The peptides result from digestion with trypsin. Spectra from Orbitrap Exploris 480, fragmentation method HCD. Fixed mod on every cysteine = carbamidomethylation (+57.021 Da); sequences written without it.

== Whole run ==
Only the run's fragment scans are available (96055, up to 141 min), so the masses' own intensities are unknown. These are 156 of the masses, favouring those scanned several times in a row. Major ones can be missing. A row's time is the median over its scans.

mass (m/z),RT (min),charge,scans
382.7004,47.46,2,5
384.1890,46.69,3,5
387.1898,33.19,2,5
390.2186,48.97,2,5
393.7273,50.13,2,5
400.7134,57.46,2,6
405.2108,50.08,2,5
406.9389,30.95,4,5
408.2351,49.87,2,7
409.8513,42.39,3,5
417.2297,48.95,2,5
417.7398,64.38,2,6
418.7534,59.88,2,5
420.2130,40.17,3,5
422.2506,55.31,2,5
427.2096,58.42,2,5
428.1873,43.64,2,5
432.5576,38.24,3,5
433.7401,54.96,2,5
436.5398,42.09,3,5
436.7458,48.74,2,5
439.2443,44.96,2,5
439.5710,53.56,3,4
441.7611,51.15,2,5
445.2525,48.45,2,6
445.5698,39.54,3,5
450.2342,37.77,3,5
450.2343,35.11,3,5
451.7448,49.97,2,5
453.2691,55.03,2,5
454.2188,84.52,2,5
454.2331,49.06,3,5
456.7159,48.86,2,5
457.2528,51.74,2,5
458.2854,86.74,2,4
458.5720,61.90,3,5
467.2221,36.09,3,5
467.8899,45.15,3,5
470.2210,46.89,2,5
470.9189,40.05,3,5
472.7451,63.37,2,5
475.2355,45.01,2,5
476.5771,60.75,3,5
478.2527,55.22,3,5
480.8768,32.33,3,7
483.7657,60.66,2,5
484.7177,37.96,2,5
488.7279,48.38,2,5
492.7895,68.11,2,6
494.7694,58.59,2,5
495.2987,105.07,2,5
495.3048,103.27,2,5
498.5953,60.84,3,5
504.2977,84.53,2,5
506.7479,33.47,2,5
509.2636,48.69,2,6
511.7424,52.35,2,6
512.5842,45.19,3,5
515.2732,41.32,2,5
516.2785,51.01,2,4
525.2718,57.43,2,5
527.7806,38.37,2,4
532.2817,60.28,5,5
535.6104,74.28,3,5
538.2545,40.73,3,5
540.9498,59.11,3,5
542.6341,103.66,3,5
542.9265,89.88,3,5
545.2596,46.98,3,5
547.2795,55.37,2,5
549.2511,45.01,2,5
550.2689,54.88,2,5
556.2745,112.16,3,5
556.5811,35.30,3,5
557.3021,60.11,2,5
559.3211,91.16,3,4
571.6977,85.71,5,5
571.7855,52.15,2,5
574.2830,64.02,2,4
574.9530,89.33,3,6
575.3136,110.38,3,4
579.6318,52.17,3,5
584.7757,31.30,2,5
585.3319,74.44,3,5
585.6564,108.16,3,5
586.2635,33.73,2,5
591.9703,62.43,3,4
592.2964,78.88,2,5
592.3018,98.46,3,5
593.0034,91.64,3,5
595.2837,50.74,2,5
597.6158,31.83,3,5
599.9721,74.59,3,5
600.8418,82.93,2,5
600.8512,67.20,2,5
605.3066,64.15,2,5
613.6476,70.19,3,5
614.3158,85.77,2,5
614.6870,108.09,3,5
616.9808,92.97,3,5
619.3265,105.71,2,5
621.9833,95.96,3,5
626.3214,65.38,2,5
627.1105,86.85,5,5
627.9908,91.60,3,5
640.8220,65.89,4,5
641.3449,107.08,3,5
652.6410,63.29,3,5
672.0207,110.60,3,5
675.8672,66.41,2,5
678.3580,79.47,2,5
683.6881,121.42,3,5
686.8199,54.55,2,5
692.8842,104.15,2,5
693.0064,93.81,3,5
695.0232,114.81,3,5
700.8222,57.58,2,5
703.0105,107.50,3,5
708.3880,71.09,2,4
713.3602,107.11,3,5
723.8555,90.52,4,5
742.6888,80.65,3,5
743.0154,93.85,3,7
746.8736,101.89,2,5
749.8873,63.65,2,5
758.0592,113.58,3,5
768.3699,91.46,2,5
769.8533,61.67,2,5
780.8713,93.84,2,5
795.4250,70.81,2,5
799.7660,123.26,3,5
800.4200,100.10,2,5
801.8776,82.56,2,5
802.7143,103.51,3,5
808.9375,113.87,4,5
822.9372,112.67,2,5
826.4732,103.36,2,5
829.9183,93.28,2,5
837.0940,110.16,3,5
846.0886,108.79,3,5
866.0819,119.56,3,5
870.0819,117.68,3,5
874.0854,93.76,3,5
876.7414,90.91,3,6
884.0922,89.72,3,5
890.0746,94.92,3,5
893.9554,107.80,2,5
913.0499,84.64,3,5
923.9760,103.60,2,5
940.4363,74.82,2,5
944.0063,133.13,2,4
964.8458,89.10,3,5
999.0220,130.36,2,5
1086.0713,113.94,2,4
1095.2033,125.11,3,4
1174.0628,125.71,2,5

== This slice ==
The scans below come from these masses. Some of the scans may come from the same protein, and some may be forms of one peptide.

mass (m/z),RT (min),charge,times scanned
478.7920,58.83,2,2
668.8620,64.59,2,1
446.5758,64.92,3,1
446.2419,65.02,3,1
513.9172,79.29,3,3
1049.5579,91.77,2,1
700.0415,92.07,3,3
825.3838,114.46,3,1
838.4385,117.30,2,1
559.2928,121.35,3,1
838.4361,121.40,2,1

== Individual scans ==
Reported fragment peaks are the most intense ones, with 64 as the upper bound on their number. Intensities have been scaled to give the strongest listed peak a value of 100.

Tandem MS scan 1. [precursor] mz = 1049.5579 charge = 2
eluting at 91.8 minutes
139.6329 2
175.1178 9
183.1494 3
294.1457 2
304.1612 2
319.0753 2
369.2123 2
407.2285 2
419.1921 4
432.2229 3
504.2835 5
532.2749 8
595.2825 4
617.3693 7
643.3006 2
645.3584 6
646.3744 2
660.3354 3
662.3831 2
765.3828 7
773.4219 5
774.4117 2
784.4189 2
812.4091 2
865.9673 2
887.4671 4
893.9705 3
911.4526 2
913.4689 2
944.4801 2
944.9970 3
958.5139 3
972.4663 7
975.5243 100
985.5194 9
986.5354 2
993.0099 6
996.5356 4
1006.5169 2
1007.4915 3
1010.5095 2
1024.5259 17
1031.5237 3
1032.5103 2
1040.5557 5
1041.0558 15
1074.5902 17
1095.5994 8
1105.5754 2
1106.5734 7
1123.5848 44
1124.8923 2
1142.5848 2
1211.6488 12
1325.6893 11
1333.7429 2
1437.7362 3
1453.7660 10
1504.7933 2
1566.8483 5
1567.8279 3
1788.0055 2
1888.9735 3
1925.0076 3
Peak annotations:
975.52 y8
1123.58 b10
1074.59 y9
1024.53 b9
1041.06 parent-NH3^2
1211.65 y10
1325.69 y11
1453.77 y12
175.12 y1
1095.60 a10
532.27 b5
765.38 y6
1106.57 b10-NH3
993.01 y17^2
645.36 b6
1040.56 parent-H2O^2
1566.85 y13
504.28 a5
773.42 b7
595.28 y4
887.47 b8
419.19 PTGY internal
958.51 y8-NH3
183.15 a2
432.22 y3
1007.49 b9-NH3
660.34 PTGYIQ internal
893.97 y15^2
1333.74 b12
1105.58 b10-H2O
944.48 y16^2
1006.52 b9-H2O
369.21 b4
304.16 y2
Call: LPTGYIQNHVPLGLYQER
Confidence in the match: 99%
From: Coproporphyrinogen-III oxidase (hemN1, Q1M8J8, Rhizobium johnstonii)

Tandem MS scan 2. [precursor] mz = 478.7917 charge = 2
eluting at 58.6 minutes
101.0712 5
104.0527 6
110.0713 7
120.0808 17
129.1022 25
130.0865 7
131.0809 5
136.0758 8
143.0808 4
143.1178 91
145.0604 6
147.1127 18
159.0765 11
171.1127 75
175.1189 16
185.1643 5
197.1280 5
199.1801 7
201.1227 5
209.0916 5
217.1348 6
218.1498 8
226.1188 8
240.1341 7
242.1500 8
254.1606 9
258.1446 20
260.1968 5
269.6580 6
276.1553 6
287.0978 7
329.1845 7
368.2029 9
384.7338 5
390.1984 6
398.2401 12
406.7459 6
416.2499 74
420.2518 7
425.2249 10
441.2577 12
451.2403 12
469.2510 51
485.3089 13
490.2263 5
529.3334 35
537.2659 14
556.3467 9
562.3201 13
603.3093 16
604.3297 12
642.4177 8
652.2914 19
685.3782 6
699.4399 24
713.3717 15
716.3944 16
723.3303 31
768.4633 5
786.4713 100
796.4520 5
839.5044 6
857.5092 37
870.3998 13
Peak annotations:
786.47 y8
143.12 a2
171.11 b2
416.25 y4
857.51 y9
529.33 y5
129.10 y1-H2O
699.44 y7
258.14 b3
147.11 y1
398.24 y4-H2O
159.08 AS internal
642.42 y6
218.15 y2
329.18 ASGI internal
420.25 y9-H2O^2
240.13 b3-H2O
130.09 y1-NH3
839.50 y9-H2O
145.06 SG internal
131.08 AS-CO internal
201.12 y2-NH3
384.73 y8-H2O^2
768.46 y8-H2O
Call: VASGILPTAK
Confidence in the match: 99%
From: Coproporphyrinogen-III oxidase (hemN1, Q1M8J8, Rhizobium johnstonii)
Further peaks fit a co-eluting peptide: RPNTPFADFNEK, charge 3, m/z 479.24; its peaks: b2 254.16, y2 276.16, b3 368.20, y3 390.20, b4 469.25, y4 537.27, y5 652.29, b6 713.37, y6 723.33, y7 870.40

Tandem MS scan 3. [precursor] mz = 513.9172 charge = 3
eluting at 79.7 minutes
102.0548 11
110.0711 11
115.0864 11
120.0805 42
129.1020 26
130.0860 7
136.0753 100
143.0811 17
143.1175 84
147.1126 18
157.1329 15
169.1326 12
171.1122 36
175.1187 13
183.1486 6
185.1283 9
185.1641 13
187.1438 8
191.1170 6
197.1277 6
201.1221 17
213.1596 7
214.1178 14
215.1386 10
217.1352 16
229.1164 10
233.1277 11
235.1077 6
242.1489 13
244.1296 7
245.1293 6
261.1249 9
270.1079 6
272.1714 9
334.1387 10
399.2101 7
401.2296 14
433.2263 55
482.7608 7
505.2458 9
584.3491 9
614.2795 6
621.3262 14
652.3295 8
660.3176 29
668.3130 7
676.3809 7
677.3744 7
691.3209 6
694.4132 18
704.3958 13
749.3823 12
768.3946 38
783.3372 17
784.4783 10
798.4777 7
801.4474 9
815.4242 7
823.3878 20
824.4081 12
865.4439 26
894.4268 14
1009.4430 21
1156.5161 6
Peak annotations:
136.08 imm. Y
143.12 a2
120.08 imm. F
171.11 b2
660.32 y6
1009.44 y9
823.39 y7
214.12 AAA internal
894.43 y8
175.12 y1
242.15 b3
110.07 imm. H
334.14 AFD internal
1156.52 y10
614.28 y11^2
Call: AVAAAFDAYFGSHGR
Confidence in the match: 99%
From: Coproporphyrinogen-III oxidase (hemN1, Q1M8J8, Rhizobium johnstonii)
Further peaks fit a co-eluting peptide: YPFLM[Oxidation]VDK, charge 2, m/z 514.76; its peaks: y1 147.11, b2 261.12, y5 621.33, b5 668.31, y6 768.39, y7 865.44

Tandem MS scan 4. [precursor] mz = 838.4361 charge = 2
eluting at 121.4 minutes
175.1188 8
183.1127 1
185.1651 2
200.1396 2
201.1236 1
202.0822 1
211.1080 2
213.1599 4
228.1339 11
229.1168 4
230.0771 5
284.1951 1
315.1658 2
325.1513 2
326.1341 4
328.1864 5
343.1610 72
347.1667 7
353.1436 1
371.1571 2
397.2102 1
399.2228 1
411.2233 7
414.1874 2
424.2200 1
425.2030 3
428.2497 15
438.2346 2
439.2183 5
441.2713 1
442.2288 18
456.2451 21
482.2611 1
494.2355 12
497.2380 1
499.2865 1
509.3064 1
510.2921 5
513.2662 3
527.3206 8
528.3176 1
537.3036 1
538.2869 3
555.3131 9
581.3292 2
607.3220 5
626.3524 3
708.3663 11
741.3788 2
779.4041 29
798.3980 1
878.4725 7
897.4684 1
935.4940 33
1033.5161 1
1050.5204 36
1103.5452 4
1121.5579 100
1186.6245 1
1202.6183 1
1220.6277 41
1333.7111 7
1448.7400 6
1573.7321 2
Peak annotations:
1121.56 y11
343.16 b3
1220.63 y12
1050.52 y10
935.49 y9
779.40 y7
456.25 b4
442.23 NDLV internal
428.25 a4
494.24 y4
708.37 y6
228.13 b2
555.31 b5
527.32 a5
175.12 y1
878.47 y8
1333.71 y13
347.17 y3
1448.74 y14
607.32 y5
230.08 ND internal
328.19 DLV internal
439.22 b4-NH3
229.12 DL internal
1103.55 y11-H2O
326.13 b3-NH3
213.16 LV internal
538.29 b5-NH3
626.35 b6
211.11 b2-NH3
315.17 a3
741.38 b7
325.15 b3-H2O
200.14 a2
438.23 b4-H2O
185.17 LV-CO internal
202.08 ND-CO internal
897.47 b9
201.12 DL-CO internal
798.40 b8
1202.62 y12-H2O
399.22 DLVA internal
537.30 b5-H2O
284.20 LVA internal
Call: LNDLVADGVATIFGDR
Confidence in the match: 99%
From: Coproporphyrinogen-III oxidase (hemN1, Q1M8J8, Rhizobium johnstonii)

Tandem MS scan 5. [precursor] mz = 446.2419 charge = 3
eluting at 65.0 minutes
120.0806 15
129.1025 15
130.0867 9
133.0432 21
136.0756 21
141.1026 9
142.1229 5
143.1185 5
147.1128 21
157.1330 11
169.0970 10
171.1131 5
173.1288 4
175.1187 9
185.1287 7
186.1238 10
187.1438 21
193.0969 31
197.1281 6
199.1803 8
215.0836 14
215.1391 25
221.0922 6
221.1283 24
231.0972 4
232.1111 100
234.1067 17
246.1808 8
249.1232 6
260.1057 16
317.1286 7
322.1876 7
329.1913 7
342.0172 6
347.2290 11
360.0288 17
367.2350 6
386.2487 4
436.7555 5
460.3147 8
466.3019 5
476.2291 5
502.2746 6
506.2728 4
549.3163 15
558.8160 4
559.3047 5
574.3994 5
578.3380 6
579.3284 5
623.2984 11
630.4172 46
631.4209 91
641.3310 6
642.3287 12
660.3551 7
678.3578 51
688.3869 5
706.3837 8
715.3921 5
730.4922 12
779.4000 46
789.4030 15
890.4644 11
Peak annotations:
193.10 a2
136.08 imm. Y
789.40 y6
890.46 y7
175.12 y1
221.09 b2
502.27 y8^2
558.82 y9^2
Call: GYLLTEEDKLR
Confidence in the match: 90%
From: Coproporphyrinogen-III oxidase (hemN1, Q1M8J8, Rhizobium johnstonii)
Further peaks fit a co-eluting peptide: CVGLITVK, charge 2, m/z 445.26; its peaks: y1 147.11, y2 246.18, b2 260.11, b3 317.13, y3 347.23, y4 460.31, y6 630.42

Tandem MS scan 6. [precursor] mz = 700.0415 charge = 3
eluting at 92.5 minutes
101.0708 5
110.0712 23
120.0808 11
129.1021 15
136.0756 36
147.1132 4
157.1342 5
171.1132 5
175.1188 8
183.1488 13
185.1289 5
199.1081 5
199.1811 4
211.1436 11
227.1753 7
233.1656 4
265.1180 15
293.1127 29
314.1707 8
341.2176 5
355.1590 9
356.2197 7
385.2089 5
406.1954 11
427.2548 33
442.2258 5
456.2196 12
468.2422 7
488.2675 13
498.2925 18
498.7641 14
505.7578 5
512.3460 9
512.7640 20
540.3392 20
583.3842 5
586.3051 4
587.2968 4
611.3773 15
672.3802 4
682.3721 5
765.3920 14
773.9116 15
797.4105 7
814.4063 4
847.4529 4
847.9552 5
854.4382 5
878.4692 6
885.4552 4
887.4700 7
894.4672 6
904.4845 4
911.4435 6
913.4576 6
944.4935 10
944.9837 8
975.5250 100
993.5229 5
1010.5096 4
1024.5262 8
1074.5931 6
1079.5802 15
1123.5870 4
Same neutral mass as scan 1, at another charge. Shared peaks include scan 1's b8, b9, b10, y1, y6, y8, y9 and y16^2.
Peak annotations:
975.53 y8
136.08 imm. Y
110.07 imm. H
512.76 b9^2
765.39 y6
183.15 a2
488.27 y8^2
211.14 b2
944.49 y16^2
1024.53 b9
175.12 y1
887.47 b8
1074.59 y9
878.47 y7
101.07 imm. Q
199.11 PT internal
171.11 LG internal
1123.59 b10
885.46 y15-NH3^2
Call: LPTGYIQNHVPLGLYQER
Confidence in the match: 90%
From: Coproporphyrinogen-III oxidase (hemN1, Q1M8J8, Rhizobium johnstonii)

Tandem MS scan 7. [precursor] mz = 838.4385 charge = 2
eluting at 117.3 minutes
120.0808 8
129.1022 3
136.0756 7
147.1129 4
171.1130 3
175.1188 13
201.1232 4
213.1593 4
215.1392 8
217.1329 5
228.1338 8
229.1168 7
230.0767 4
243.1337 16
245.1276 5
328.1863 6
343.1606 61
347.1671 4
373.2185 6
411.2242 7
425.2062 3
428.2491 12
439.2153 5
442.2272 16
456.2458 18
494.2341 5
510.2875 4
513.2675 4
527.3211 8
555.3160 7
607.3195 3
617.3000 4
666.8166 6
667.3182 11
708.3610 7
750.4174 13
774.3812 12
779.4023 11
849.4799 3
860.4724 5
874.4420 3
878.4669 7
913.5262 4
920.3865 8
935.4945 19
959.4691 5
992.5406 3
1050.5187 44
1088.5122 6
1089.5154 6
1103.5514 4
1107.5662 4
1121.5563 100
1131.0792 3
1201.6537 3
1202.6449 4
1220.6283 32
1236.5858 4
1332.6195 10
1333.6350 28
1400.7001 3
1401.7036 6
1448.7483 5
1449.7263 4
Same precursor as scan 4, but 4 min earlier. The peaks in common include that scan's y6, y7, y8, y9, y10, y11, y12 and y14.
Peak annotations:
1121.56 y11
343.16 b3
1050.52 y10
1220.63 y12
935.49 y9
456.25 b4
442.23 NDLV internal
175.12 y1
428.25 a4
779.40 y7
215.14 TI internal
228.13 b2
120.08 imm. F
527.32 a5
229.12 DL internal
878.47 y8
708.36 y6
555.32 b5
328.19 DLV internal
1448.75 y14
439.22 b4-NH3
494.23 y4
347.17 y3
201.12 DL-CO internal
213.16 LV internal
230.08 ND internal
1103.55 y11-H2O
607.32 y5
171.11 VA internal
Call: LNDLVADGVATIFGDR
Confidence in the match: 99%
From: Coproporphyrinogen-III oxidase (hemN1, Q1M8J8, Rhizobium johnstonii)

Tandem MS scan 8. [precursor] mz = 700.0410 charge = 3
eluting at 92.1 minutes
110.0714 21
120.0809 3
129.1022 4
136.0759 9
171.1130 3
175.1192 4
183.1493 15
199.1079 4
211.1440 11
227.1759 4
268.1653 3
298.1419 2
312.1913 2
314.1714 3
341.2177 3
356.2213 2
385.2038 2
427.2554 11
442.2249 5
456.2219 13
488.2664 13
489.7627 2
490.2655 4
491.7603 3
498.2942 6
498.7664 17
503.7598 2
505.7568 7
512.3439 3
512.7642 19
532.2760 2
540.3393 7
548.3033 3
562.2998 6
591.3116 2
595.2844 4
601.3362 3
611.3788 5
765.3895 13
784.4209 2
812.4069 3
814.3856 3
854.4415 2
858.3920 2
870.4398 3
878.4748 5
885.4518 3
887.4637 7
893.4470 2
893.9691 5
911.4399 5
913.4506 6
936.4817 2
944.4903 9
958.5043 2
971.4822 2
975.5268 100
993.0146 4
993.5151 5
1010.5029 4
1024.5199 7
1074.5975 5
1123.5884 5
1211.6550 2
Same neutral mass as scan 1, at another charge and at about the same time. The peaks in common include scan 1's y4, y6, y8, y9, y10, y15^2, y16^2 and y17^2.
Peak annotations:
975.53 y8
110.07 imm. H
512.76 b9^2
183.15 a2
765.39 y6
488.27 y8^2
211.14 b2
944.49 y16^2
136.08 imm. Y
887.46 b8
1024.52 b9
562.30 b10^2
1123.59 b10
993.52 y17^2 13C
1074.60 y9
893.97 y15^2
878.47 y7
175.12 y1
199.11 PT internal
993.01 y17^2
595.28 y4
171.11 LG internal
268.17 PLG internal
885.45 y15-NH3^2
870.44 b8-NH3
958.50 y8-NH3
503.76 b9-H2O^2
532.28 b5
312.19 b3
1211.66 y10
298.14 y4^2
Call: LPTGYIQNHVPLGLYQER
Confidence in the match: 99%
From: Coproporphyrinogen-III oxidase (hemN1, Q1M8J8, Rhizobium johnstonii)

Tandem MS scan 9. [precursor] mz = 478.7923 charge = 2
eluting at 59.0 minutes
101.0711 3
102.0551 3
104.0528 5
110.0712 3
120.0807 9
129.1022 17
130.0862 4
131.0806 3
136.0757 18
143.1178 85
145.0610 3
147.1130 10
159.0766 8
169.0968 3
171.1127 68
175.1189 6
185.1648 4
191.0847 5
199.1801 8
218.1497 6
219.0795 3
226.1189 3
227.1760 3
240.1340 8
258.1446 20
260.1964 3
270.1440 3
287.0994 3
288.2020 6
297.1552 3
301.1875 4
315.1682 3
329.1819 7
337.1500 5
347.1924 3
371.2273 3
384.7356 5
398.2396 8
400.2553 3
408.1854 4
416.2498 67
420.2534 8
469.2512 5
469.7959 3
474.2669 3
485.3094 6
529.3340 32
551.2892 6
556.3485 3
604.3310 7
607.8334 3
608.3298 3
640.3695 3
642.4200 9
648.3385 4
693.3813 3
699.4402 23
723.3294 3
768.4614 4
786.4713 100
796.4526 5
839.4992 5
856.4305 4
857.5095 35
Same precursor as scan 2 and at about the same time. The peaks in common include scan 2's y1, y2, y4, y5, y6, y7, y8 and y9.
Peak annotations:
786.47 y8
143.12 a2
171.11 b2
416.25 y4
857.51 y9
529.33 y5
699.44 y7
258.14 b3
129.10 y1-H2O
147.11 y1
642.42 y6
398.24 y4-H2O
159.08 AS internal
420.25 y9-H2O^2
199.18 IL-CO internal
240.13 b3-H2O
329.18 ASGI internal
218.15 y2
384.74 y8-H2O^2
839.50 y9-H2O
130.09 y1-NH3
301.19 y3-H2O
768.46 y8-H2O
131.08 AS-CO internal
371.23 SGIL internal
227.18 IL internal
315.17 b4
270.14 PTA internal
145.06 SG internal
297.16 b4-H2O
Call: VASGILPTAK
Confidence in the match: 99%
From: Coproporphyrinogen-III oxidase (hemN1, Q1M8J8, Rhizobium johnstonii)

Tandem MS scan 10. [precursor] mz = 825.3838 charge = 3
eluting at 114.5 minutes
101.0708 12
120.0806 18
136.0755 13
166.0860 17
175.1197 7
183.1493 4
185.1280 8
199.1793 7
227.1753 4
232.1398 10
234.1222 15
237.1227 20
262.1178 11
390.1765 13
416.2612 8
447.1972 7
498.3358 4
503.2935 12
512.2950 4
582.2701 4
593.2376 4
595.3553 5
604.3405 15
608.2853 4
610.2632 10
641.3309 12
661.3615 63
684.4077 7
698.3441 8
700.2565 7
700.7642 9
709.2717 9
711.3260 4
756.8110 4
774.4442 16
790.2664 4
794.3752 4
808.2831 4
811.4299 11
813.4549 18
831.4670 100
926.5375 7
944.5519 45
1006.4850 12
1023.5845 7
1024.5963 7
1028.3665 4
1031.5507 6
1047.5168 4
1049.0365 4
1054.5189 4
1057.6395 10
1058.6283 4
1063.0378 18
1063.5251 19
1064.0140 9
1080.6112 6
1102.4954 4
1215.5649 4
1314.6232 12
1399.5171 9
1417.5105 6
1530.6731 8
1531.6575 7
Peak annotations:
831.47 y9
661.36 y7
944.55 y10
813.45 y9-H2O
120.08 imm. F
774.44 y8
234.12 a2
604.34 y6
390.18 b3
136.08 imm. Y
101.07 imm. Q
503.29 y5
262.12 b2
1057.64 y11
232.14 y2
610.26 b5
1399.52 b12-H2O
416.26 y4
185.13 AI internal
175.12 y1
199.18 LI-CO internal
926.54 y10-H2O
447.20 b4
227.18 LI internal
593.24 b5-NH3
582.27 a5
Call: NFQGYTTDDCNTLIGLGTSAIGR
Confidence in the match: 90%
From: Coproporphyrinogen-III oxidase (hemN1, Q1M8J8, Rhizobium johnstonii)

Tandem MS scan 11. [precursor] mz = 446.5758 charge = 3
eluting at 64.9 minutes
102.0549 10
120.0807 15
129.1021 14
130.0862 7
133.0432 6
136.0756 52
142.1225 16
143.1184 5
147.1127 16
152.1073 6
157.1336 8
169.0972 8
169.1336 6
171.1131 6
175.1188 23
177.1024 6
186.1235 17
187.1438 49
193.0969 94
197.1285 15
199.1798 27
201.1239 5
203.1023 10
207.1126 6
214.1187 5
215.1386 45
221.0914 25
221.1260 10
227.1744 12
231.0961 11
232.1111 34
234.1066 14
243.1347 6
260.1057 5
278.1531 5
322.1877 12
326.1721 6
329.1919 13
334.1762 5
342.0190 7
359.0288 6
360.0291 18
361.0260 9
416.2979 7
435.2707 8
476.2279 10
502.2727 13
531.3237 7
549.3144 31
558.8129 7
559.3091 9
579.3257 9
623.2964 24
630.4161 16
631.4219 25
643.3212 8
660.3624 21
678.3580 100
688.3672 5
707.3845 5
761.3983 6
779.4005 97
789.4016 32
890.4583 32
Peak annotations:
193.10 a2
136.08 imm. Y
789.40 y6
890.46 y7
221.09 b2
175.12 y1
660.36 y5
502.27 y8^2
102.05 imm. E
559.31 y9^2 13C
531.32 y4
558.81 y9^2
416.30 y3
334.18 b3
Call: GYLLTEEDKLR as its M+1 isotope
Confidence in the match: 99%
From: Coproporphyrinogen-III oxidase (hemN1, Q1M8J8, Rhizobium johnstonii)

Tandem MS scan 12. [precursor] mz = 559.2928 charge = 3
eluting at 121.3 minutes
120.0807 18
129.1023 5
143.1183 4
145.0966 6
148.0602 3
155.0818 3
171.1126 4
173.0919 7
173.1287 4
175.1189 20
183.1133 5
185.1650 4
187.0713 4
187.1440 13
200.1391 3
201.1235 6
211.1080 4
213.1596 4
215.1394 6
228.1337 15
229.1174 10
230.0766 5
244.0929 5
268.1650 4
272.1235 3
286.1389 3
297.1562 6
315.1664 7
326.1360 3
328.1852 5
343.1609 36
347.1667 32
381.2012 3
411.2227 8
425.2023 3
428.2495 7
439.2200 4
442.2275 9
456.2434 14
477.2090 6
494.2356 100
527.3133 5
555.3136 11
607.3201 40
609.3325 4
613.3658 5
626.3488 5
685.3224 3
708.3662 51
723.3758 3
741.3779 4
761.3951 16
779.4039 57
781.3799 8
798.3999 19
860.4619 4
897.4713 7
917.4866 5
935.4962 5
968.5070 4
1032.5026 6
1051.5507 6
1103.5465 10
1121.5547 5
Same neutral mass as scan 4, in a different charge state and at about the same time. Recurring here: scan 4's y1, y3, y4, y5, y6, y7, y9 and y11.
Peak annotations:
494.24 y4
779.40 y7
708.37 y6
607.32 y5
343.16 b3
347.17 y3
175.12 y1
798.40 b8
120.08 imm. F
761.40 y7-H2O
228.13 b2
456.24 b4
187.14 TI-CO internal
555.31 b5
1103.55 y11-H2O
229.12 DL internal
442.23 NDLV internal
781.38 b8-NH3
897.47 b9
428.25 a4
173.09 AT internal
315.17 a3
145.10 AT-CO internal
1051.55 b11-H2O
1032.50 y10-H2O
477.21 y4-NH3
201.12 DL-CO internal
215.14 TI internal
328.19 DLV internal
230.08 ND internal
244.09 ADG internal
626.35 b6
1121.55 y11
935.50 y9
917.49 y9-H2O
211.11 b2-NH3
171.11 VA internal
187.07 AD internal
439.22 b4-NH3
143.12 VA-CO internal
185.17 LV-CO internal
213.16 LV internal
968.51 b10
860.46 y8-H2O
741.38 b7
200.14 a2
381.20 y7-H2O^2
326.14 b3-NH3
272.12 DGV internal
286.14 VAD internal
155.08 AT-H2O internal
Call: LNDLVADGVATIFGDR
Confidence in the match: 99%
From: Coproporphyrinogen-III oxidase (hemN1, Q1M8J8, Rhizobium johnstonii)

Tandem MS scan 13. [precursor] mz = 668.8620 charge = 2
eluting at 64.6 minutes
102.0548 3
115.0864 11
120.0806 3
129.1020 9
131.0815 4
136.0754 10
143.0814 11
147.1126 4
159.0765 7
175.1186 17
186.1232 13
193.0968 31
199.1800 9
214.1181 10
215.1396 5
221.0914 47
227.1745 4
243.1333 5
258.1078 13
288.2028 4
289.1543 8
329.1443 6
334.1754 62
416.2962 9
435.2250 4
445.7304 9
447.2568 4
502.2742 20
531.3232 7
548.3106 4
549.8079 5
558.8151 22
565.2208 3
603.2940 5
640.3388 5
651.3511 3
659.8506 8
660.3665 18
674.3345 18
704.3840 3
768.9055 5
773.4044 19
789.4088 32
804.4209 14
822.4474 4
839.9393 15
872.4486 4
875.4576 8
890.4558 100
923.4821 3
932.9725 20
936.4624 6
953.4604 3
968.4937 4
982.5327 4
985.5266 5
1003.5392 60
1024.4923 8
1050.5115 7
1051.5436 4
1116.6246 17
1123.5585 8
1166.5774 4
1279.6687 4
The same neutral mass as scan 5, at another charge and at about the same time. Recurring here: that scan's b2, y1, y6, y7, y8^2 and y9^2.
Peak annotations:
890.46 y7
334.18 b3
1003.54 y8
221.09 b2
789.41 y6
193.10 a2
558.82 y9^2
502.27 y8^2
660.37 y5
175.12 y1
1116.62 y9
136.08 imm. Y
416.30 y3
199.18 LL-CO internal
445.73 y7^2
659.85 parent-H2O^2
531.32 y4
215.14 LT internal
985.53 y8-H2O
549.81 y9-H2O^2
548.31 b5
872.45 y7-H2O
227.17 LL internal
288.20 y2
447.26 b4
102.05 imm. E
Call: GYLLTEEDKLR
Confidence in the match: 99%
From: Coproporphyrinogen-III oxidase (hemN1, Q1M8J8, Rhizobium johnstonii)
Further peaks fit a co-eluting peptide: SAENYVANWQR, charge 2, m/z 669.32; its peaks: b2 159.08, b5 565.22, y4 603.29, y5 674.33, y6 773.40, y7 936.46, y8 1050.51

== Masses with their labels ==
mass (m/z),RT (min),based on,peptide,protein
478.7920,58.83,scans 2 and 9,VASGILPTAK,hemN1
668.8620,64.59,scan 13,GYLLTEEDKLR,hemN1
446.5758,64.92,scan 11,GYLLTEEDKLR as its M+1 isotope,hemN1
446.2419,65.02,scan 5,GYLLTEEDKLR,hemN1
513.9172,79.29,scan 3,AVAAAFDAYFGSHGR,hemN1
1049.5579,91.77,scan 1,LPTGYIQNHVPLGLYQER,hemN1
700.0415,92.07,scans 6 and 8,LPTGYIQNHVPLGLYQER,hemN1
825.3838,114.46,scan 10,NFQGYTTDDCNTLIGLGTSAIGR,hemN1
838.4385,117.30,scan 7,LNDLVADGVATIFGDR,hemN1
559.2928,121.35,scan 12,LNDLVADGVATIFGDR,hemN1
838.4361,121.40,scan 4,LNDLVADGVATIFGDR,hemN1

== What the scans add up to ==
- Scans 1, 2, 3, 4, 5, 6, 7, 8, 9, 10, 11, 12 and 13: 6 peptides of Coproporphyrinogen-III oxidase (hemN1, Q1M8J8, Rhizobium johnstonii). These scans cover residues 311-372, 408-423 and 436-450 of its 456 residues.